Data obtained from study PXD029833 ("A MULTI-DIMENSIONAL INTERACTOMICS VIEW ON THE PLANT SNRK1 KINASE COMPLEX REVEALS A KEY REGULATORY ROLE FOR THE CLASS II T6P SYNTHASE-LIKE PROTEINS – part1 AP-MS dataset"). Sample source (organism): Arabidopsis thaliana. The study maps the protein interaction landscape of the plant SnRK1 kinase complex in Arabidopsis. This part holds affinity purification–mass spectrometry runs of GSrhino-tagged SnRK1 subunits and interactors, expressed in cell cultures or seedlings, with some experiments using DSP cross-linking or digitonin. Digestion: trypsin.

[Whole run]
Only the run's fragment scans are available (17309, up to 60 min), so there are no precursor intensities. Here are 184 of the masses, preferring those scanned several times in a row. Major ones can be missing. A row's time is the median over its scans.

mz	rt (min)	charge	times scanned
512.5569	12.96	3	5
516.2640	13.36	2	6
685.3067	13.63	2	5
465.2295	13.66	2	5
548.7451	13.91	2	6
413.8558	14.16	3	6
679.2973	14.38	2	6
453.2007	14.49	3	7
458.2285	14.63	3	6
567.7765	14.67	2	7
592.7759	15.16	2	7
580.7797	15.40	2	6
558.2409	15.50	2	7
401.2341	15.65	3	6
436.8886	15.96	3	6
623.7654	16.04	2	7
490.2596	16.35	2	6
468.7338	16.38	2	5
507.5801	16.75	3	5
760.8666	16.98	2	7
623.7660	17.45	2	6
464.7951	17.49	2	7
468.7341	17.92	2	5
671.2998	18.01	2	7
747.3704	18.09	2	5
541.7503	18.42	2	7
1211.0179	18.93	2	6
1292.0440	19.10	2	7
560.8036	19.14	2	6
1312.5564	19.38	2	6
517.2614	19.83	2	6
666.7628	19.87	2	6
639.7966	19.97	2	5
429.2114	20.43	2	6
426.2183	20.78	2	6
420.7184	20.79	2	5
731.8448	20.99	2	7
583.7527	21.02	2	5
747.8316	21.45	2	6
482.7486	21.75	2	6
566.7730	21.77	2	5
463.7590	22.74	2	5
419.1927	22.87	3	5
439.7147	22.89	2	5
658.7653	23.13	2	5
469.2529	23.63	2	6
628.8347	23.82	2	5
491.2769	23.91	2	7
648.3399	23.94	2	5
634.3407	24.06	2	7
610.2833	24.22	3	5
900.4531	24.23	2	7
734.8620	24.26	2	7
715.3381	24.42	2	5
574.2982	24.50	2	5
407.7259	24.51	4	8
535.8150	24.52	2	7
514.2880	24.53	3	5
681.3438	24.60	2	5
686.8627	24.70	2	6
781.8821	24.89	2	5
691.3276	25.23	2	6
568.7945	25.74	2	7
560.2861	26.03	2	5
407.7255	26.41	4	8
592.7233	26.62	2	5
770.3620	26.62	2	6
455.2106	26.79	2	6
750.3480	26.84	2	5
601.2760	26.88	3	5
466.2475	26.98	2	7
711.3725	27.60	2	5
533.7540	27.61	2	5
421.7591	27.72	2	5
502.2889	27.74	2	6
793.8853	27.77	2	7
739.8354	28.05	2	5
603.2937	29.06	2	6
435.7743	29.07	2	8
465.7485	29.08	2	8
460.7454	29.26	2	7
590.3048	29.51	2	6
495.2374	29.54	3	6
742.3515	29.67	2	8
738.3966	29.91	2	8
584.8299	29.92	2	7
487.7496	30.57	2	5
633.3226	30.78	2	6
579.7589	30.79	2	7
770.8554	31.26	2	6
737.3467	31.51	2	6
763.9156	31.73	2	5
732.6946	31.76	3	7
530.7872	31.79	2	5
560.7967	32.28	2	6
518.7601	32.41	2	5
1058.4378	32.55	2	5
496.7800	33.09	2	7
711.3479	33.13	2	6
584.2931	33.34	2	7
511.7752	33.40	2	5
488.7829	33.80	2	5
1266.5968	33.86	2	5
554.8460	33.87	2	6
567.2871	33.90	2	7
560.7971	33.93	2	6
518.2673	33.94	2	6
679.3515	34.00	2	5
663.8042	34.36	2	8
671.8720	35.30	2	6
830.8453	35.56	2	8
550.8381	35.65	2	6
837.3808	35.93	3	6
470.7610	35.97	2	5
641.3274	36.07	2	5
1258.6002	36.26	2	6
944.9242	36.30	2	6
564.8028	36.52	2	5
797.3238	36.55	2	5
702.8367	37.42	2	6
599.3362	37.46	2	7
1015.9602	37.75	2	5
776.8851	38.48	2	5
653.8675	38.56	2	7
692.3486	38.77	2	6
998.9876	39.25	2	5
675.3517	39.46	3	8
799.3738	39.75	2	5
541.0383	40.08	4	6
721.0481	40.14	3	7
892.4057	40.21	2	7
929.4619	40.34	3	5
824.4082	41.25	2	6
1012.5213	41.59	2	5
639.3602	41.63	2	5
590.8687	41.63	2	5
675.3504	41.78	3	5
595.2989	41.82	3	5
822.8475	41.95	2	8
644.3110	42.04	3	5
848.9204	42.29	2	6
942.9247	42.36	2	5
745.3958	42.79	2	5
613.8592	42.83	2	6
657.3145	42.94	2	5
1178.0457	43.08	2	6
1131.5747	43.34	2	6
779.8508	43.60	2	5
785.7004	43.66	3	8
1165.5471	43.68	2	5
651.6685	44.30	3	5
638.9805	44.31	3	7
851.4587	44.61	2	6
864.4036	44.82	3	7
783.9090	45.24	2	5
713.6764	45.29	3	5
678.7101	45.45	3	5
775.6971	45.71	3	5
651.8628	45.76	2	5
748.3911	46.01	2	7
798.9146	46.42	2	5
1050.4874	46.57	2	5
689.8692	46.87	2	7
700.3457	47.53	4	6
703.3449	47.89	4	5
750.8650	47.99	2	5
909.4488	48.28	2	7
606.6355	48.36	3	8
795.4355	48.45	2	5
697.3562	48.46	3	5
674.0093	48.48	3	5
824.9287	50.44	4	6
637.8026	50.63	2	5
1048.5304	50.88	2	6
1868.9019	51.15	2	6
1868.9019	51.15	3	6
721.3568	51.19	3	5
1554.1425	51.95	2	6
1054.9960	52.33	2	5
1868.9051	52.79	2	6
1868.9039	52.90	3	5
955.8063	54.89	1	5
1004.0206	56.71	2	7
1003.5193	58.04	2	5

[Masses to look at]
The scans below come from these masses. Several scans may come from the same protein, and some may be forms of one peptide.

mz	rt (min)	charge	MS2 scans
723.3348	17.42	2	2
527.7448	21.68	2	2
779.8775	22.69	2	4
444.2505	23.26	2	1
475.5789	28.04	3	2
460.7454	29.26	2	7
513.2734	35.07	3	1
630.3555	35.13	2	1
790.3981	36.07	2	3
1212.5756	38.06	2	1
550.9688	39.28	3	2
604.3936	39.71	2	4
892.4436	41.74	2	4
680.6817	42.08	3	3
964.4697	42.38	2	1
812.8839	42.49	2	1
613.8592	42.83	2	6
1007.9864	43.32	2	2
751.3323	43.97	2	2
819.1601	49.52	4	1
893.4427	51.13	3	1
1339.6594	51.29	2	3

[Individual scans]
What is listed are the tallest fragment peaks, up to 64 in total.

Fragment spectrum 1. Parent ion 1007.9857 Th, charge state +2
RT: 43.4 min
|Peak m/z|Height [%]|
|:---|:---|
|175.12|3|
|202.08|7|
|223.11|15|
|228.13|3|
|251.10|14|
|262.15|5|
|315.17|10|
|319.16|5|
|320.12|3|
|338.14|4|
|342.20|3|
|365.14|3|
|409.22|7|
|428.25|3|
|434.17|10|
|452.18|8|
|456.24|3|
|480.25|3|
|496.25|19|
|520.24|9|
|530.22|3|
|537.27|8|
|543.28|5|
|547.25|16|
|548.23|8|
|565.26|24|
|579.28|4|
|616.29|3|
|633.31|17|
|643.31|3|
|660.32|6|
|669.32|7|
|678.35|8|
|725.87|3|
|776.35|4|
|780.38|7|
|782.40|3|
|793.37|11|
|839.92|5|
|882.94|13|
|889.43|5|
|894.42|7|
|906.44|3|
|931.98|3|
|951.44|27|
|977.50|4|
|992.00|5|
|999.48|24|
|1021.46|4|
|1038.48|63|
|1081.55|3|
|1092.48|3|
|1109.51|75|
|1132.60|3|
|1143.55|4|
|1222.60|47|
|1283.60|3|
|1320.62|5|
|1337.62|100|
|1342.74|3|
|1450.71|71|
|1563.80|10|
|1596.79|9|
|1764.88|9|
Peak identities: 175.12 (y1 +R), 262.15 (y2 +S), 409.22 (y3 +F), 496.25 (y4 +S), 633.31 (y5 +H), 780.38 (y6 +F), 894.42 (y7 +N), 951.44 (y8 +G), 1038.48 (y9 +S), 1109.51 (y10 +A), 1222.60 (y11 +L), 1337.62 (y12 +D), 669.32 (y12(2+)), 1450.71 (y13 +L), 1563.80 (y14 +L), 782.40 (y14(2+)), 1764.88 (y16 +SN), 882.94 (y16(2+)), 251.10 (b2 +SY), 338.14 (b3 +S), 452.18 (b4 +N), 565.26 (b5 +L), 678.35 (b6 +L), 793.37 (b7 +D), 977.50 (b9 +LA), 616.29 (y5-NH3), 1092.48 (y10-NH3), 320.12 (b3-H2O), 434.17 (b4-H2O), 547.25 (b5-H2O), 548.23 (b5-NH3), 776.35 (b7-NH3), 889.43 (b8-NH3), 223.11 (a2), 537.27 (a5), 999.48 (precursor-NH3(2+)), 202.08 (int. SN), 228.13 (int. NL), 315.17 (int. SNL), 342.20 (int. LLD), 365.14 (int. YSN), 428.25 (int. SNLL), 456.24 (int. NLLD)
Possible identities:
* SYSNLLDLASGNFHSFSR (very high, 99%)
Source protein: Alpha,alpha-trehalose-phosphate synthase [UDP-forming] 5 (TPS5, O23617)

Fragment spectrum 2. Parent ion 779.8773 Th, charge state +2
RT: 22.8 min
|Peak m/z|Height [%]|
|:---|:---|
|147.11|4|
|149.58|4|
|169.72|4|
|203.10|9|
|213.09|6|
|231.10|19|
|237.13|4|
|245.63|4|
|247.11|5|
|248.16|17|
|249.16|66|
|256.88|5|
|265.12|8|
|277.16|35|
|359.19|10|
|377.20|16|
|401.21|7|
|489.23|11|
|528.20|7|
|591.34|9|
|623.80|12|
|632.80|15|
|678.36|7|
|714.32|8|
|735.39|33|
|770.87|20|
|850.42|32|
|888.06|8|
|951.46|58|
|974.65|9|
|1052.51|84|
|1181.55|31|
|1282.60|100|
Peak identities: 147.11 (y1 +K), 248.16 (y2 +T), 377.20 (y3 +E), 591.34 (y5 +TI), 678.36 (y6 +S), 735.39 (y7 +G), 850.42 (y8 +D), 951.46 (y9 +T), 1052.51 (y10 +T), 1181.55 (y11 +E), 1282.60 (y12 +T), 277.16 (b2 +LY), 359.19 (y3-H2O), 632.80 (y12-H2O(2+)), 714.32 (y13-H2O(2+)), 489.23 (b4-H2O), 249.16 (a2), 770.87 (precursor-H2O(2+)), 203.10 (int. TT), 213.09 (int. TE-H2O), 231.10 (int. TE), 265.12 (int. YT)
Possible identities:
* LYTETTDGSTIETK (very high, 99%)
Source protein: Alpha,alpha-trehalose-phosphate synthase [UDP-forming] 5 (TPS5, O23617)

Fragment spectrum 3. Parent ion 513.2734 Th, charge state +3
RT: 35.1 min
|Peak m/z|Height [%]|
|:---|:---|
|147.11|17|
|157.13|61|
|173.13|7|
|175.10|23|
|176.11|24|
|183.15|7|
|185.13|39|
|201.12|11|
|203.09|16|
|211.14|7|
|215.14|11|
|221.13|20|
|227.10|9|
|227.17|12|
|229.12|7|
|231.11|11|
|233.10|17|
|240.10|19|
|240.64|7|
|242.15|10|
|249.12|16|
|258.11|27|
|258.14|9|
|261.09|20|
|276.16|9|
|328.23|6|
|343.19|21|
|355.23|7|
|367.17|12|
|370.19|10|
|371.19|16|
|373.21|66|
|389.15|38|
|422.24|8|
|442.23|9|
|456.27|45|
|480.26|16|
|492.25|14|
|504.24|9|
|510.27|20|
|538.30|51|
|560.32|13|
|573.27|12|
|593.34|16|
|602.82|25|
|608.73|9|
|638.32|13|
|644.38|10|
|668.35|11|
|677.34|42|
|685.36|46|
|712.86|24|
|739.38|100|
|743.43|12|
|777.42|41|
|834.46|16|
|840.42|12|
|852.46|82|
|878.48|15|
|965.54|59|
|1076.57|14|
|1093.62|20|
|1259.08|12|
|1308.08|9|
Peak identities: 147.11 (y1 +K), 276.16 (y2 +E), 373.21 (y3 +P), 510.27 (y4 +H), 638.32 (y5 +Q), 739.38 (y6 +T), 370.19 (y6(2+)), 852.46 (y7 +L), 965.54 (y8 +L), 677.34 (y11(2+) +MEQ), 712.86 (y12(2+) +A), 185.13 (b2 +LA), 573.27 (b5 +MEQ), 258.14 (y2-H2O), 492.25 (y4-H2O), 1076.57 (y9-NH3), 538.30 (y9-H2O(2+)), 602.82 (y10-H2O(2+)), 668.35 (b6-H2O), 157.13 (a2), 203.09 (int. AM), 215.14 (int. LT), 227.10 (int. PE), 227.17 (int. LL), 233.10 (int. ME-CO), 240.10 (int. EQ-H2O), 242.15 (int. QL), 258.11 (int. EQ), 261.09 (int. ME), 355.23 (int. QLL), 367.17 (int. TQH), 371.19 (int. EQL), 389.15 (int. MEQ), 480.26 (int. LTQH)
Possible identities:
* LAMEQLLTQHPEK (very high, 99%)
Source protein: Alpha,alpha-trehalose-phosphate synthase [UDP-forming] 5 (TPS5, O23617)

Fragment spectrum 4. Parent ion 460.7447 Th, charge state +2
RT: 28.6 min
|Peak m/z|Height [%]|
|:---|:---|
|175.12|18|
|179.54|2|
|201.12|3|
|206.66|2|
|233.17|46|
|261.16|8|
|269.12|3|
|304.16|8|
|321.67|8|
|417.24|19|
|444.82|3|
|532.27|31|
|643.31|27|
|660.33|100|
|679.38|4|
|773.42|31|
Peak identities: 175.12 (y1 +R), 304.16 (y2 +E), 417.24 (y3 +L), 532.27 (y4 +D), 660.33 (y5 +Q), 773.42 (y6 +L), 261.16 (b2 +FL), 643.31 (y5-NH3), 321.67 (y5-H2O(2+)), 233.17 (a2)
Possible identities:
* FLQDLER (low, 50%)
* FIQDLER (low, 50%)
Leucine and isoleucine cannot be told apart here.
Source protein: Alpha,alpha-trehalose-phosphate synthase [UDP-forming] 5 (TPS5, O23617) (or a close relative)

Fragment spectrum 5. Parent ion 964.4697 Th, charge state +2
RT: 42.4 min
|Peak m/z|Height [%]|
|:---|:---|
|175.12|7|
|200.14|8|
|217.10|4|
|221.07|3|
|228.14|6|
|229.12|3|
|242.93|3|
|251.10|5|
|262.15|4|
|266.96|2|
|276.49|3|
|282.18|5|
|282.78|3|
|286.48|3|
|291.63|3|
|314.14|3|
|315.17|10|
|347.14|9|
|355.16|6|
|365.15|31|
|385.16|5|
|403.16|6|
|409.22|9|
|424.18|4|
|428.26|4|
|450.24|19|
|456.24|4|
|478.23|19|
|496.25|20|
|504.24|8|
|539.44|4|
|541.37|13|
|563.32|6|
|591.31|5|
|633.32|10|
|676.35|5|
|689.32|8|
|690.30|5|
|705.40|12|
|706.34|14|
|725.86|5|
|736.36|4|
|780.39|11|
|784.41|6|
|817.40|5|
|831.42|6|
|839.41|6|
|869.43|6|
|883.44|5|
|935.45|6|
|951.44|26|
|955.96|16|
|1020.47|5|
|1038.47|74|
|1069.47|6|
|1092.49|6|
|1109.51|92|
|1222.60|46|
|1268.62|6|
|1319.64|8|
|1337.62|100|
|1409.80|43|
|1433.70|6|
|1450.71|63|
Compared with scan 1, the neutral mass is about 87.03 Da lighter. Recurring here: scan 1's y5, y6, y8, y9, y10, y11, y12 and y13. Shifted by that mass: that scan's b3 to 251.10 (b2 here), b4 to 365.15 (b3 here), b5 to 478.23 (b4 here), b6 to 591.31 (b5 here), b7 to 706.34 (b6 here).
Peak identities: 175.12 (y1 +R), 262.15 (y2 +S), 409.22 (y3 +F), 496.25 (y4 +S), 633.32 (y5 +H), 780.39 (y6 +F), 951.44 (y8 +GN), 1038.47 (y9 +S), 1109.51 (y10 +A), 1222.60 (y11 +L), 1337.62 (y12 +D), 1450.71 (y13 +L), 725.86 (y13(2+)), 839.41 (y15(2+) +NL), 251.10 (b2 +YS), 365.15 (b3 +N), 478.23 (b4 +L), 591.31 (b5 +L), 706.34 (b6 +D), 1020.47 (y9-H2O), 1092.49 (y10-NH3), 1319.64 (y12-H2O), 1433.70 (y13-NH3), 347.14 (b3-H2O), 689.32 (b6-NH3), 450.24 (a4), 563.32 (a5), 955.96 (precursor-NH3(2+)), 200.14 (int. NL-CO), 228.14 (int. NL), 315.17 (int. SNL), 456.24 (int. NLLD)
Possible identities:
* YSNLLDLASGNFHSFSR (very high, 99%)
Source protein: Alpha,alpha-trehalose-phosphate synthase [UDP-forming] 5 (TPS5, O23617)

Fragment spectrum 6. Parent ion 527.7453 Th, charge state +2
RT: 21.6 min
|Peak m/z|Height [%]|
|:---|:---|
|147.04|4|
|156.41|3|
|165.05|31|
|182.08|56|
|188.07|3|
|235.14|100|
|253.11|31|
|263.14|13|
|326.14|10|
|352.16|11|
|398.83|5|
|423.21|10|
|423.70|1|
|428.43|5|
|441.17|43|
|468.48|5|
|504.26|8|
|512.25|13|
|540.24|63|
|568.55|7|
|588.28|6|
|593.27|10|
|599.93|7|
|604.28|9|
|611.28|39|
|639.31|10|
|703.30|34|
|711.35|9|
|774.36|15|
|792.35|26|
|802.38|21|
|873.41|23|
Peak identities: 182.08 (y1 +Y), 604.28 (y5), 792.35 (y7 +ST), 263.14 (b2 +YV), 588.28 (b5 +STH), 703.30 (b6 +D), 352.16 (b6(2+)), 802.38 (b7 +V), 873.41 (b8 +A), 235.14 (a2), 326.14 (int. STH), 441.17 (int. STHD)
Possible identities:
* YVSTHDVAY (very high, 99%)
Source protein: Alpha,alpha-trehalose-phosphate synthase [UDP-forming] 5 (TPS5, O23617) (or a close relative)

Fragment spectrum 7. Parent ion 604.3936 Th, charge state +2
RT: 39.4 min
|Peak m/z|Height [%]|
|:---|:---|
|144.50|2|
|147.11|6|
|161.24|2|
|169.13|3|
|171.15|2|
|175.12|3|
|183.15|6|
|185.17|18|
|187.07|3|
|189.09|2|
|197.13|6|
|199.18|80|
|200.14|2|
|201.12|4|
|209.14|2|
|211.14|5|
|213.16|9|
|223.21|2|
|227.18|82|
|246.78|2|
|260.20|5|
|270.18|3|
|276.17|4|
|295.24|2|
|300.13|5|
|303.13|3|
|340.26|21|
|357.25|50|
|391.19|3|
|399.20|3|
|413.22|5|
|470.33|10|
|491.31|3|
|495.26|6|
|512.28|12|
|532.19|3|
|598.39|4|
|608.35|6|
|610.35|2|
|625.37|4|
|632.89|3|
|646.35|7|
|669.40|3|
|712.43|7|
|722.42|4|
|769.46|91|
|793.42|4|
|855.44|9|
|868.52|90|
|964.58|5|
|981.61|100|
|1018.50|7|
Peak identities: 147.11 (y1 +K), 260.20 (y2 +I), 357.25 (y3 +P), 470.33 (y4 +L), 712.43 (y6 +NQ), 769.46 (y7 +G), 868.52 (y8 +V), 981.61 (y9 +I), 491.31 (y9(2+)), 227.18 (b2 +II), 340.26 (b3 +I), 964.58 (y9-NH3), 199.18 (a2), 183.15 (int. LP-CO), 185.17 (int. IV-CO), 211.14 (int. LP), 213.16 (int. IV), 270.18 (int. IVG), 300.13 (int. GNQ), 399.20 (int. VGNQ), 413.22 (int. GNQL)
Possible identities:
* IIIVGNQLPIK (very high, 99%)
Source protein: Alpha,alpha-trehalose-phosphate synthase [UDP-forming] 5 (TPS5, O23617)

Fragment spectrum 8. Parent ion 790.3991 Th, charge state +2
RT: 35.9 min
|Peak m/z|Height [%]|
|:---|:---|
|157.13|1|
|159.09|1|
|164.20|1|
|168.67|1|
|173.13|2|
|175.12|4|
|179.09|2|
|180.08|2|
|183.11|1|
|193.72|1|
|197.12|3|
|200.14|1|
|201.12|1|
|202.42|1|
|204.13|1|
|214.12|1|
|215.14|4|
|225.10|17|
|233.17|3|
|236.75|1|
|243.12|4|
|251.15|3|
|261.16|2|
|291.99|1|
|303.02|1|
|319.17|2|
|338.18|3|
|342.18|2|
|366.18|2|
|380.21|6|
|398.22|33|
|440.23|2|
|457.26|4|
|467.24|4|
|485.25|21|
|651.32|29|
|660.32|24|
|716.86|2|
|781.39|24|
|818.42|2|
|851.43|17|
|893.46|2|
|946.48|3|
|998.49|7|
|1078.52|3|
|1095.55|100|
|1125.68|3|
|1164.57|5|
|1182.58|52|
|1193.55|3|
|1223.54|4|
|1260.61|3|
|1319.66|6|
Peak identities: 175.12 (y1 +R), 338.18 (y2 +Y), 851.43 (y7), 998.49 (y8 +F), 1095.55 (y9 +P), 1182.58 (y10 +S), 660.32 (y11(2+) +H), 716.86 (y12(2+) +L), 261.16 (b2 +FL), 398.22 (b3 +H), 485.25 (b4 +S), 1078.52 (y9-NH3), 1164.57 (y10-H2O), 651.32 (y11-H2O(2+)), 380.21 (b3-H2O), 467.24 (b4-H2O), 233.17 (a2), 457.26 (a4), 781.39 (precursor-H2O(2+)), 225.10 (int. HS), 251.15 (int. LH)
Possible identities:
* FLHSPFPSSEIYR (very high, 99%)
Source protein: Alpha,alpha-trehalose-phosphate synthase [UDP-forming] 5 (TPS5, O23617) (or a close relative)

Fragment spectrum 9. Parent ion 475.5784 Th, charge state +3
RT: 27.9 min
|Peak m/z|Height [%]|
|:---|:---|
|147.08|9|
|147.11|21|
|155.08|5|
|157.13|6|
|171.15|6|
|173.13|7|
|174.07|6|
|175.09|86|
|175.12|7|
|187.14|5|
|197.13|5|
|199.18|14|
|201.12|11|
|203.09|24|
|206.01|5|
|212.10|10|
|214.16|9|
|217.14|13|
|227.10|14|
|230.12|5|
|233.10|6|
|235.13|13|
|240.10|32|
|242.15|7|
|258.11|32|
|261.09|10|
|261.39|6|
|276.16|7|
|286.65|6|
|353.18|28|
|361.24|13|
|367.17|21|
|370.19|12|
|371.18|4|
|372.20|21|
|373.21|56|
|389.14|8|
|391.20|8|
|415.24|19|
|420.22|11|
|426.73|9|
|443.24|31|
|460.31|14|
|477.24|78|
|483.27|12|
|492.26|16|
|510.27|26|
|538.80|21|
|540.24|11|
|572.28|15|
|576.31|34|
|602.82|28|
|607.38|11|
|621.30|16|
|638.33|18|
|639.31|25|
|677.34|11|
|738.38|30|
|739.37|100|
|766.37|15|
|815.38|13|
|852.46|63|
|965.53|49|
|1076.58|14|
Compared with scan 3, this peptide measures about 113.09 Da lighter. Recurring here: that scan's y3, y4, y5, y6, y6(2+), y7, y8 and y11(2+).
Peak identities: 147.11 (y1 +K), 276.16 (y2 +E), 373.21 (y3 +P), 510.27 (y4 +H), 638.33 (y5 +Q), 739.37 (y6 +T), 370.19 (y6(2+)), 852.46 (y7 +L), 426.73 (y7(2+)), 965.53 (y8 +L), 483.27 (y8(2+)), 677.34 (y11(2+) +MEQ), 203.09 (b2 +AM), 492.26 (y4-H2O), 621.30 (y5-NH3), 1076.58 (y9-NH3), 538.80 (y9-NH3(2+)), 602.82 (y10-H2O(2+)), 175.09 (a2), 227.10 (int. PE), 233.10 (int. ME-CO), 240.10 (int. EQ-H2O), 242.15 (int. QL), 258.11 (int. EQ), 261.09 (int. ME), 367.17 (int. TQH)
Possible identities:
* AMEQLLTQHPEK (very high, 99%)
Source protein: Alpha,alpha-trehalose-phosphate synthase [UDP-forming] 5 (TPS5, O23617)

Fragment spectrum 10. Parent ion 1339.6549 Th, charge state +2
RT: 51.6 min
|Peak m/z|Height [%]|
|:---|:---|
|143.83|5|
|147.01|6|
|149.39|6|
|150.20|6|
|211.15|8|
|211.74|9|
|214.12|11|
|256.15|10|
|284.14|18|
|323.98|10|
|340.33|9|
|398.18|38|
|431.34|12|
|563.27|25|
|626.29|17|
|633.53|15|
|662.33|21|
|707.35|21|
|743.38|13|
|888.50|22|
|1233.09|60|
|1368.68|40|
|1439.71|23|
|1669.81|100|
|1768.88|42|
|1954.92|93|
Peak identities: 563.27 (y5), 662.33 (y6 +V), 888.50 (y8 +LI), 1368.68 (y12), 1439.71 (y13 +A), 1669.81 (y15 +TE), 1768.88 (y16 +V), 1954.92 (y18 +DA), 1233.09 (y22(2+)), 214.12 (b2 +VN), 707.35 (b6-NH3), 284.14 (int. PW), 398.18 (int. NPW), 626.29 (int. PWNID)
Possible identities:
* VNPWNIDAVTEAMDYALIVSEAEK (high, 90%)
Source protein: Alpha,alpha-trehalose-phosphate synthase [UDP-forming] 5 (TPS5, O23617)

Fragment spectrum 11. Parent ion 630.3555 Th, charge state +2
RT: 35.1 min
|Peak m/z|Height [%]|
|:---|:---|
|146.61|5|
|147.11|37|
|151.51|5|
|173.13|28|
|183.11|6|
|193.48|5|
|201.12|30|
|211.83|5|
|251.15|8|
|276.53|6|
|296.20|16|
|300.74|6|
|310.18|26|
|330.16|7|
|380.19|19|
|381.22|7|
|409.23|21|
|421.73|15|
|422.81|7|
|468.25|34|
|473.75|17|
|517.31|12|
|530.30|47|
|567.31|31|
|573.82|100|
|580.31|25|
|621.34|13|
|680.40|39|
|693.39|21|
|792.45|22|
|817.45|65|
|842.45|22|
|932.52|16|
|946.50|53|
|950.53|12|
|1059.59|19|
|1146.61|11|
Peak identities: 147.11 (y1 +K), 310.18 (y2 +Y), 381.22 (y3 +A), 468.25 (y4 +S), 567.31 (y5 +V), 680.40 (y6 +I), 817.45 (y7 +H), 409.23 (y7(2+)), 946.50 (y8 +E), 473.75 (y8(2+)), 1059.59 (y9 +I), 530.30 (y9(2+)), 1146.61 (y10 +S), 573.82 (y10(2+)), 201.12 (b2 +LS), 580.31 (b5 +IEH), 693.39 (b6 +I), 792.45 (b7 +V), 950.53 (b9 +SA), 183.11 (b2-H2O), 296.20 (b3-H2O), 932.52 (b9-H2O), 173.13 (a2), 621.34 (precursor-H2O(2+)), 251.15 (int. HI), 380.19 (int. IEH)
Possible identities:
* LSIEHIVSAYK (very high, 99%)
Source protein: Alpha,alpha-trehalose-phosphate synthase [UDP-forming] 5 (TPS5, O23617)

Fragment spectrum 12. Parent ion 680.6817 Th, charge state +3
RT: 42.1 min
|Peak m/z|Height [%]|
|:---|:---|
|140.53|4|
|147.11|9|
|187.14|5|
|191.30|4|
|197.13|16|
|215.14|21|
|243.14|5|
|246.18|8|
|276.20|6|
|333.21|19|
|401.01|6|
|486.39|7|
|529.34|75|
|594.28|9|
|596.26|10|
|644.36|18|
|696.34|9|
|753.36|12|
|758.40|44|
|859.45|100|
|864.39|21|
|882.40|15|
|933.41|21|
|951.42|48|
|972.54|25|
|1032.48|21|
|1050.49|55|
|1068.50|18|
Peak identities: 147.11 (y1 +K), 246.18 (y2 +V), 333.21 (y3 +S), 529.34 (y5 +PV), 644.36 (y6 +D), 758.40 (y7 +N), 859.45 (y8 +T), 972.54 (y9 +L), 243.14 (b2 +EL), 753.36 (b6), 882.40 (b7 +E), 1068.50 (b9 +SV), 864.39 (b7-H2O), 951.42 (b8-H2O), 1050.49 (b9-H2O), 215.14 (a2), 197.13 (int. PV)
Possible identities:
* ELMEHLESVLTNDPVSVK (very high, 99%)
Source protein: Alpha,alpha-trehalose-phosphate synthase [UDP-forming] 5 (TPS5, O23617)

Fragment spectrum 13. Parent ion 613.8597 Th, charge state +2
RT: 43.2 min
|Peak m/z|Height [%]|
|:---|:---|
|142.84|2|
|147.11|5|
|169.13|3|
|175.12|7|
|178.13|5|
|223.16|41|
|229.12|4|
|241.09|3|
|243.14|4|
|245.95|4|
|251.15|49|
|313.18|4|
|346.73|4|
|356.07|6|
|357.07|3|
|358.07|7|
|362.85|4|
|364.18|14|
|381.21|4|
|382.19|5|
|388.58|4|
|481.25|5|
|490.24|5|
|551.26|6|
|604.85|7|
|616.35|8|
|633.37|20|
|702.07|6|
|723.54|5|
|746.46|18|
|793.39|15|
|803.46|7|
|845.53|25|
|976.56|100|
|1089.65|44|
Peak identities: 175.12 (y1 +R), 633.37 (y5), 746.46 (y6 +L), 845.53 (y7 +V), 976.56 (y8 +M), 1089.65 (y9 +L), 251.15 (b2 +HL), 382.19 (b3 +M), 481.25 (b4 +V), 616.35 (y5-NH3), 364.18 (b3-H2O), 223.16 (a2), 604.85 (precursor-H2O(2+))
Possible identities:
* HLMVLPTFLR (very high, 99%)
Source protein: Alpha,alpha-trehalose-phosphate synthase [UDP-forming] 5 (TPS5, O23617) (or a close relative)

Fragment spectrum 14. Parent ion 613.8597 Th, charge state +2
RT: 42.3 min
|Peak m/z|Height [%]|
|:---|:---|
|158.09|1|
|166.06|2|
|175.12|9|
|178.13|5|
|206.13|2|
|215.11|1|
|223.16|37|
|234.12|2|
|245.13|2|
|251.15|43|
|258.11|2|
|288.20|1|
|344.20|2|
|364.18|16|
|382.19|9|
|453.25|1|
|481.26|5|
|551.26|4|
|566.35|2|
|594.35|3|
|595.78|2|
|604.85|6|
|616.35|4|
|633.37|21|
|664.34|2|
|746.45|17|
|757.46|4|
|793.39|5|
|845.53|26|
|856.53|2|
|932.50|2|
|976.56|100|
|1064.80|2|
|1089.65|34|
Same precursor as scan 13. Recurring here: that scan's b3, b4, y1, y5, y6, y7, y8 and y9.
Peak identities: 175.12 (y1 +R), 288.20 (y2 +L), 633.37 (y5 +PTF), 746.45 (y6 +L), 845.53 (y7 +V), 976.56 (y8 +M), 1089.65 (y9 +L), 251.15 (b2 +HL), 382.19 (b3 +M), 481.26 (b4 +V), 594.35 (b5 +L), 158.09 (y1-NH3), 616.35 (y5-NH3), 364.18 (b3-H2O), 223.16 (a2), 566.35 (a5), 604.85 (precursor-H2O(2+)), 245.13 (int. LM), 344.20 (int. LMV)
Possible identities:
* HLMVLPTFLR (very high, 99%)
Source protein: Alpha,alpha-trehalose-phosphate synthase [UDP-forming] 5 (TPS5, O23617) (or a close relative)

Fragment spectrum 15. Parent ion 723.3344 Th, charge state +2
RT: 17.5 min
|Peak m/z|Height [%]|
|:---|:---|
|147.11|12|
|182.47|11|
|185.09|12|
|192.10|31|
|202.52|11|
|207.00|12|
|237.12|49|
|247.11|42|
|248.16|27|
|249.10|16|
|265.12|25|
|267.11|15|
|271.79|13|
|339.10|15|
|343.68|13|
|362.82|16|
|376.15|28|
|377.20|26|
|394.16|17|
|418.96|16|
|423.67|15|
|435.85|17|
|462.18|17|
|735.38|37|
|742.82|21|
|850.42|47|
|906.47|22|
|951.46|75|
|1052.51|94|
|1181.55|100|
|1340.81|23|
Compared with scan 2, the neutral mass is about 113.09 Da lighter. Recurring here: that scan's y1, y2, y3, y8, y9, y10 and y11.
Peak identities: 147.11 (y1 +K), 248.16 (y2 +T), 377.20 (y3 +E), 850.42 (y8), 951.46 (y9 +T), 1052.51 (y10 +T), 1181.55 (y11 +E), 265.12 (b2 +YT), 394.16 (b3 +E), 247.11 (b2-H2O), 376.15 (b3-H2O), 237.12 (a2)
Possible identities:
* YTETTDGSTIETK (very high, 99%)
Source protein: Alpha,alpha-trehalose-phosphate synthase [UDP-forming] 5 (TPS5, O23617)

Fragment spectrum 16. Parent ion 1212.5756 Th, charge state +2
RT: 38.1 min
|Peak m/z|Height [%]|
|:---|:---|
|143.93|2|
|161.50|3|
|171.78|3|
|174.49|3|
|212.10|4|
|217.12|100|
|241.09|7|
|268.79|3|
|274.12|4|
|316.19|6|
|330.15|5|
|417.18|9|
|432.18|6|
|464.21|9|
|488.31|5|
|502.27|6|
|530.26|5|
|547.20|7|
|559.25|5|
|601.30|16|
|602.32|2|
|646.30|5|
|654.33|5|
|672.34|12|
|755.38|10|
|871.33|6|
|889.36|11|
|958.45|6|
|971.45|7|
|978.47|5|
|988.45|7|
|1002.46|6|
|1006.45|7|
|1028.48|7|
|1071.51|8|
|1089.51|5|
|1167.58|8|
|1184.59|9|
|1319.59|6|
Peak identities: 217.12 (y2 +PT), 316.19 (y3 +V), 417.18 (b4), 530.26 (b5 +L), 601.30 (b6 +A), 672.34 (b7 +A), 1089.51 (b11), 1002.46 (y10-H2O), 654.33 (b7-H2O), 755.38 (b8-H2O), 971.45 (b10-NH3), 1071.51 (b11-H2O), 1184.59 (b12-H2O), 502.27 (a5), 432.18 (int. SDQT)
Possible identities:
* MLDGLAATNTTISDQTDSTATVPT (high, 90%)
Source protein: Alpha,alpha-trehalose-phosphate synthase [UDP-forming] 5 (TPS5, O23617)

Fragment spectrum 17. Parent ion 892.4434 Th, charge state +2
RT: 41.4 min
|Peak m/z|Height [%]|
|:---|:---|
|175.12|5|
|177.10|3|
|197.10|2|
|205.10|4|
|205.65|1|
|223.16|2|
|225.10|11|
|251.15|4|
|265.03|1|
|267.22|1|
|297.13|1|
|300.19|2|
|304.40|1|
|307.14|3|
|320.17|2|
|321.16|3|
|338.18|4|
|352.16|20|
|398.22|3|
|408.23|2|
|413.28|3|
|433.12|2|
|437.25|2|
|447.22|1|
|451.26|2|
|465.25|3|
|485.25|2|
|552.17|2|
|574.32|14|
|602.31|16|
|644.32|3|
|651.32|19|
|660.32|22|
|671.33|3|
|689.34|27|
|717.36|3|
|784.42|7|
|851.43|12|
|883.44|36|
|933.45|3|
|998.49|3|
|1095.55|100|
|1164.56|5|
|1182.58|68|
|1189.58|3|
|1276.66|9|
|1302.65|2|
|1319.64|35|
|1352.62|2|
Against scan 8, this peptide measures about 204.09 Da heavier. Shared peaks include scan 8's y1, y2, y7, y8, y9, y10 and y11(2+). Moved by the same mass: that scan's b2 to 465.25 (b4 here), b3 to 602.31 (b5 here), b4 to 689.34 (b6 here).
Peak identities: 175.12 (y1 +R), 338.18 (y2 +Y), 451.26 (y3 +I), 851.43 (y7), 998.49 (y8 +F), 1095.55 (y9 +P), 1182.58 (y10 +S), 1319.64 (y11 +H), 660.32 (y11(2+)), 205.10 (b2 +GF), 352.16 (b3 +F), 465.25 (b4 +L), 602.31 (b5 +H), 689.34 (b6 +S), 933.45 (b8 +PF), 320.17 (y2-H2O), 321.16 (y2-NH3), 1164.56 (y10-H2O), 651.32 (y11-H2O(2+)), 671.33 (b6-H2O), 177.10 (a2), 437.25 (a4), 574.32 (a5), 883.44 (precursor-H2O(2+)), 197.10 (int. HS-CO), 223.16 (int. LH-CO), 225.10 (int. HS), 251.15 (int. LH), 398.22 (int. FLH), 408.23 (int. FFL), 485.25 (int. FLHS)
Possible identities:
* GFFLHSPFPSSEIYR (very high, 99%)
Source protein: Alpha,alpha-trehalose-phosphate synthase [UDP-forming] 5 (TPS5, O23617) (or a close relative)

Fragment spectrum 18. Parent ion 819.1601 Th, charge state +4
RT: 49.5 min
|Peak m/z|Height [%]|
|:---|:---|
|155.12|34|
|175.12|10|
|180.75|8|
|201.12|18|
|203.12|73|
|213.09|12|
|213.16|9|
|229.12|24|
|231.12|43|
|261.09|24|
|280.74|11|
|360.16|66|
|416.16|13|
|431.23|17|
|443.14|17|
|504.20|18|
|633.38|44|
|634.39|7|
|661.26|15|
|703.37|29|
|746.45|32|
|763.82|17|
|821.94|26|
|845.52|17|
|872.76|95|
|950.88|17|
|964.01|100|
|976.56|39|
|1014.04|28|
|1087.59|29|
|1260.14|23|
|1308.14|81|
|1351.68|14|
Against scan 13, the neutral mass is about 2046.91 Da heavier. The peaks in common include that scan's y1, y5, y6, y7 and y8.
Peak identities: 175.12 (y1 +R), 633.38 (y5), 746.45 (y6 +L), 845.52 (y7 +V), 976.56 (y8 +M), 964.01 (y15(2+)), 1308.14 (y21(2+)), 1351.68 (y22(2+) +S), 231.12 (b2 +VM), 360.16 (b3 +E), 203.12 (a2), 201.12 (int. IS), 213.09 (int. PD), 213.16 (int. VI), 229.12 (int. EV), 261.09 (int. ME), 416.16 (int. HDY), 443.14 (int. PDDD)
Possible identities:
* VMEVISPDDDFVWVHDYHLMVLPTFLR (high, 90%)
Source protein: Alpha,alpha-trehalose-phosphate synthase [UDP-forming] 5 (TPS5, O23617)

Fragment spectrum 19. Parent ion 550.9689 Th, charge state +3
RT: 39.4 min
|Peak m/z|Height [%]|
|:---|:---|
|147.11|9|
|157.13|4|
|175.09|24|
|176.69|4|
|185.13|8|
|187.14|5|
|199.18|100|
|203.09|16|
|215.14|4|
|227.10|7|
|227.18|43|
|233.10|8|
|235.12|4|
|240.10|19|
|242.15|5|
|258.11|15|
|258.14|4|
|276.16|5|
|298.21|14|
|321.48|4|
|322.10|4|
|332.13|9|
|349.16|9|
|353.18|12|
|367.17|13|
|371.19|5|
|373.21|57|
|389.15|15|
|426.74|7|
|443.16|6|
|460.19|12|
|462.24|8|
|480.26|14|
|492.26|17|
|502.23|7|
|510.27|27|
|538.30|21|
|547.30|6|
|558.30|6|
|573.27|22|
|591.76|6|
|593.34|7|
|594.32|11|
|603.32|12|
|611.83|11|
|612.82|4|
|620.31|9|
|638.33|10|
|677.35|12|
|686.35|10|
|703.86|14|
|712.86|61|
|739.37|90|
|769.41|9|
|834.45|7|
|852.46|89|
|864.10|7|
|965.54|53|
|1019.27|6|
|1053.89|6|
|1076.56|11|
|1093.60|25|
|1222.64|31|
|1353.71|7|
Compared with scan 3, the neutral mass is about 113.09 Da heavier. Recurring here: that scan's y3, y4, y5, y6, y7, y8, y11(2+) and y12(2+). Moved by the same mass, divided by the ion's charge: scan 3's b2 to 298.21 (b3 here), b5 to 686.35 (b6 here), y6(2+) to 426.74 (y7(2+) here).
Peak identities: 147.11 (y1 +K), 276.16 (y2 +E), 373.21 (y3 +P), 510.27 (y4 +H), 638.33 (y5 +Q), 739.37 (y6 +T), 852.46 (y7 +L), 426.74 (y7(2+)), 965.54 (y8 +L), 1093.60 (y9 +Q), 547.30 (y9(2+)), 1222.64 (y10 +E), 611.83 (y10(2+)), 677.35 (y11(2+) +M), 712.86 (y12(2+) +A), 769.41 (y13(2+) +L), 227.18 (b2 +LL), 298.21 (b3 +A), 558.30 (b5 +ME), 686.35 (b6 +Q), 258.14 (y2-H2O), 492.26 (y4-H2O), 620.31 (y5-H2O), 834.45 (y7-H2O), 1076.56 (y9-NH3), 538.30 (y9-H2O(2+)), 603.32 (y10-NH3(2+)), 703.86 (y12-H2O(2+)), 199.18 (a2), 157.13 (int. LA-CO), 175.09 (int. AM-CO), 185.13 (int. LA), 187.14 (int. LT-CO), 203.09 (int. AM), 215.14 (int. LT), 227.10 (int. PE), 235.12 (int. HP), 240.10 (int. EQ-H2O), 242.15 (int. QL), 258.11 (int. EQ), 332.13 (int. AME), 353.18 (int. EQL-H2O), 367.17 (int. TQH), 371.19 (int. EQL), 389.15 (int. MEQ), 460.19 (int. AMEQ), 480.26 (int. LTQH)
Possible identities:
* LLAMEQLLTQHPEK (very high, 99%)
Source protein: Alpha,alpha-trehalose-phosphate synthase [UDP-forming] 5 (TPS5, O23617)

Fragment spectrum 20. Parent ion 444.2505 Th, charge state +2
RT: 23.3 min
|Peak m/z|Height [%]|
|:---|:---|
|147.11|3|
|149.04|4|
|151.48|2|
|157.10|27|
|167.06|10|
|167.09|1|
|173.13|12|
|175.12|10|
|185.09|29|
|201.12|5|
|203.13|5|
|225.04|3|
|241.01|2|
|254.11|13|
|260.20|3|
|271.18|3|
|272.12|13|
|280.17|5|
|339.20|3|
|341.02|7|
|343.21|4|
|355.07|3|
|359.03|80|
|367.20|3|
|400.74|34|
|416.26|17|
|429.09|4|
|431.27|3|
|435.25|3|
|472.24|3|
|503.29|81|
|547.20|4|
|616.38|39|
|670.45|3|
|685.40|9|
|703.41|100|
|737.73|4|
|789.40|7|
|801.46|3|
Peak identities: 175.12 (y1 +R), 416.26 (y4 +GAI), 503.29 (y5 +S), 616.38 (y6 +L), 703.41 (y7 +S), 400.74 (y8(2+) +P), 185.09 (b2 +SP), 272.12 (b3 +S), 472.24 (b5 +LS), 271.18 (y2-NH3), 685.40 (y7-H2O), 343.21 (y7-H2O(2+)), 254.11 (b3-H2O), 367.20 (b4-H2O), 157.10 (a2), 173.13 (int. SL-CO), 201.12 (int. SL)
Possible identities:
* SPSLSGAIR (very high, 99%)
Source protein: Alpha,alpha-trehalose-phosphate synthase [UDP-forming] 5 (TPS5, O23617) (or a close relative)

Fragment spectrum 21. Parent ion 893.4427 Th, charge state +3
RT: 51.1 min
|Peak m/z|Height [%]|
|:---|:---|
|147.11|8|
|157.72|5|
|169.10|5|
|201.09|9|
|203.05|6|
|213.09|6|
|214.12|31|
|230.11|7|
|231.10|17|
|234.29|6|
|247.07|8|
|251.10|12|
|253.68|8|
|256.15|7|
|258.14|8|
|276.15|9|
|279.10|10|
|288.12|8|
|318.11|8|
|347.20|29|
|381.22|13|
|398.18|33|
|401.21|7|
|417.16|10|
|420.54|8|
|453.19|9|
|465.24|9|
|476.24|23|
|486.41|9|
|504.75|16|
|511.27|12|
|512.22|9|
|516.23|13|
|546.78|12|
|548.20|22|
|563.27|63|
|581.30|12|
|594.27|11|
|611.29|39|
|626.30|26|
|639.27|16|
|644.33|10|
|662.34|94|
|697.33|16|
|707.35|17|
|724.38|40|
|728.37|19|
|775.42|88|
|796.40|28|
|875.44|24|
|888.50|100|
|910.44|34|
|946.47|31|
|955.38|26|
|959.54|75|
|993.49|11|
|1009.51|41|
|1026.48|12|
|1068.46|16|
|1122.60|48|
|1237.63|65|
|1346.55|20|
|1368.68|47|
The same neutral mass as scan 10, in a different charge state and at about the same time. Recurring here: scan 10's b2, y5, y6, y8 and y12.
Peak identities: 147.11 (y1 +K), 276.15 (y2 +E), 347.20 (y3 +A), 476.24 (y4 +E), 563.27 (y5 +S), 662.34 (y6 +V), 775.42 (y7 +I), 888.50 (y8 +L), 959.54 (y9 +A), 1122.60 (y10 +Y), 1237.63 (y11 +D), 1368.68 (y12 +M), 214.12 (b2 +VN), 611.29 (b5 +PWN), 724.38 (b6 +I), 910.44 (b8 +DA), 1009.51 (b9 +V), 258.14 (y2-H2O), 644.33 (y6-H2O), 594.27 (b5-NH3), 707.35 (b6-NH3), 201.09 (int. EA), 213.09 (int. TE-H2O), 231.10 (int. TE), 247.07 (int. MD), 251.10 (int. DY-CO), 279.10 (int. DY), 288.12 (int. SEA), 318.11 (int. AMD), 398.18 (int. NPW), 401.21 (int. AVTE), 417.16 (int. SEAE), 511.27 (int. PWNI), 512.22 (int. NPWN), 626.30 (int. PWNID), 697.33 (int. PWNIDA)
Possible identities:
* VNPWNIDAVTEAMDYALIVSEAEK (very high, 99%)
Source protein: Alpha,alpha-trehalose-phosphate synthase [UDP-forming] 5 (TPS5, O23617)
Probable co-eluting peptide: HDETGVSNDLYDFLQAFFAEHPK (3+, m/z 894.08): 381.22 (y3), 639.27 (b6), 728.37 (y6), 875.44 (y7), 955.38 (b9), 1068.46 (b10), 1346.55 (b12)

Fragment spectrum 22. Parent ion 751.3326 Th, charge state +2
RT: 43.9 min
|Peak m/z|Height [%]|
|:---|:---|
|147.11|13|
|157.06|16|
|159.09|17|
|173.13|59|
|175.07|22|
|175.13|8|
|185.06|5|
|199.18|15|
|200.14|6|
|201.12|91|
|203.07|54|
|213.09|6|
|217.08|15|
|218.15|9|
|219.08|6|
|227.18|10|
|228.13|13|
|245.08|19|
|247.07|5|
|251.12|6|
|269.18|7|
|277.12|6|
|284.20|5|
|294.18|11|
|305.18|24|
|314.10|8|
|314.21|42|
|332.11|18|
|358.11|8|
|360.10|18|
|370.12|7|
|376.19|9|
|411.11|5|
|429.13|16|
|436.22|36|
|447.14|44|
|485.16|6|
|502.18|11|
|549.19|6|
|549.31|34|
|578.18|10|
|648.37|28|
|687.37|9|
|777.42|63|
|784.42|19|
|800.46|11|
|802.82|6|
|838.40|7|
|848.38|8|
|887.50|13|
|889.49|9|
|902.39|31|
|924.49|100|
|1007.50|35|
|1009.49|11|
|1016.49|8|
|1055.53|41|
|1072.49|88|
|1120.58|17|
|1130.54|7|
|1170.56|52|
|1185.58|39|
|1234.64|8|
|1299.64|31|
Peak identities: 147.11 (y1 +K), 218.15 (y2 +A), 305.18 (y3 +S), 436.22 (y4 +M), 549.31 (y5 +I), 648.37 (y6 +V), 777.42 (y7 +E), 924.49 (y8 +F), 1055.53 (y9 +M), 1170.56 (y10 +D), 203.07 (b2 +SD), 332.11 (b3 +E), 447.14 (b4 +D), 578.18 (b5 +M), 200.14 (y2-H2O), 201.12 (y2-NH3), 185.06 (b2-H2O), 314.10 (b3-H2O), 429.13 (b4-H2O), 175.07 (a2), 217.08 (int. DE-CO), 219.08 (int. MS), 245.08 (int. DE), 247.07 (int. DM), 277.12 (int. FE), 360.10 (int. DED), 376.19 (int. FEV)
Possible identities:
* SDEDMFEVIMSAK (very high, 99%)
Source protein: Alpha,alpha-trehalose-phosphate synthase [UDP-forming] 5 (TPS5, O23617)

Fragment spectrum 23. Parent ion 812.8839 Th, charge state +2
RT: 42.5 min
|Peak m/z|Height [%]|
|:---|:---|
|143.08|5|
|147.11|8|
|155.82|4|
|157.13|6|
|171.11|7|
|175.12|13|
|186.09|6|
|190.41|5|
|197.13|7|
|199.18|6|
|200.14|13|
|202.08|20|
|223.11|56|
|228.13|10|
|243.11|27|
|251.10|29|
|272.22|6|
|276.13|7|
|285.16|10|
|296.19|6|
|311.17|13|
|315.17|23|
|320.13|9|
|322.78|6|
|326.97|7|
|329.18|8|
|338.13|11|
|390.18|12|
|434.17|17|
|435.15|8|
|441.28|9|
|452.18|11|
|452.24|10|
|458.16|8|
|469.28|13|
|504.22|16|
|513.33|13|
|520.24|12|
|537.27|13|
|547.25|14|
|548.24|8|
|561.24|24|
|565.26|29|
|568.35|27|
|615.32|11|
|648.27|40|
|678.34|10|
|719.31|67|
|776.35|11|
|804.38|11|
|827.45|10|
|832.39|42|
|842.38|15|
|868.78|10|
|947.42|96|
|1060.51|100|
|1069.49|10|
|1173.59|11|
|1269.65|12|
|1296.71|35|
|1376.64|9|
Against scan 1, the neutral mass is about 390.20 Da lighter. Shared peaks include scan 1's b2, b3, b4, b5 and b6. Shifted by that mass: that scan's y5 to 243.11 (y2 here), y6 to 390.18 (y3 here), y7 to 504.22 (y4 here), y8 to 561.24 (y5 here), y9 to 648.27 (y6 here).
Peak identities: 243.11 (y2 +HS), 390.18 (y3 +F), 504.22 (y4 +N), 561.24 (y5 +G), 648.27 (y6 +S), 719.31 (y7 +A), 832.39 (y8 +L), 947.42 (y9 +D), 1060.51 (y10 +L), 1173.59 (y11 +L), 251.10 (b2 +SY), 338.13 (b3 +S), 452.18 (b4 +N), 565.26 (b5 +L), 678.34 (b6 +L), 320.13 (b3-H2O), 434.17 (b4-H2O), 435.15 (b4-NH3), 547.25 (b5-H2O), 548.24 (b5-NH3), 776.35 (b7-NH3), 223.11 (a2), 537.27 (a5), 804.38 (precursor-NH3(2+)), 200.14 (int. NL-CO), 202.08 (int. SN), 228.13 (int. NL), 315.17 (int. SNL), 329.18 (int. LASG)
Possible identities:
* SYSNLLDLASGNFHS (very high, 99%)
Source protein: Alpha,alpha-trehalose-phosphate synthase [UDP-forming] 5 (TPS5, O23617)

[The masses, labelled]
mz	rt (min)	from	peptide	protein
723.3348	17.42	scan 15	YTETTDGSTIETK	TPS5
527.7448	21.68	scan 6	YVSTHDVAY	TPS5 (or a close relative)
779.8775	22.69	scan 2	LYTETTDGSTIETK	TPS5
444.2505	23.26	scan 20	SPSLSGAIR	TPS5 (or a close relative)
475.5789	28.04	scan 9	AMEQLLTQHPEK	TPS5
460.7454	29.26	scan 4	FLQDLER (I or L uncertain)	TPS5 (or a close relative)
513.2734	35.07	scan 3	LAMEQLLTQHPEK	TPS5
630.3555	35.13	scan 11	LSIEHIVSAYK	TPS5
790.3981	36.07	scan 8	FLHSPFPSSEIYR	TPS5 (or a close relative)
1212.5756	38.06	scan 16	MLDGLAATNTTISDQTDSTATVPT	TPS5
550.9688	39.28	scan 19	LLAMEQLLTQHPEK	TPS5
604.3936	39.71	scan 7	IIIVGNQLPIK	TPS5
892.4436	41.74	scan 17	GFFLHSPFPSSEIYR	TPS5 (or a close relative)
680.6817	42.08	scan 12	ELMEHLESVLTNDPVSVK	TPS5
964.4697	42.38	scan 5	YSNLLDLASGNFHSFSR	TPS5
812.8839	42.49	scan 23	SYSNLLDLASGNFHS	TPS5
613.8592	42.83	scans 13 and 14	HLMVLPTFLR	TPS5 (or a close relative)
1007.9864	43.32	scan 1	SYSNLLDLASGNFHSFSR	TPS5
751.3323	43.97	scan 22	SDEDMFEVIMSAK	TPS5
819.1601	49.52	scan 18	VMEVISPDDDFVWVHDYHLMVLPTFLR	TPS5
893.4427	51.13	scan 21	VNPWNIDAVTEAMDYALIVSEAEK	TPS5
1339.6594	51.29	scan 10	VNPWNIDAVTEAMDYALIVSEAEK	TPS5

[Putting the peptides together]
- Scans 1, 2, 3, 4, 5, 6, 7, 8, 9, 10, 11, 12, 13, 14, 15, 16, 17, 18, 19, 20, 21, 22 and 23: 21 peptides of Alpha,alpha-trehalose-phosphate synthase [UDP-forming] 5 (TPS5, O23617). These scans cover residues 5-22, 62-72, 191-217, 226-240, 353-366, 485-517, 527-535, 540-546, 577-587, 691-704, 726-743, 787-799 and 835-858 of its 862 residues. 6 of the peptides could also come from a close relative.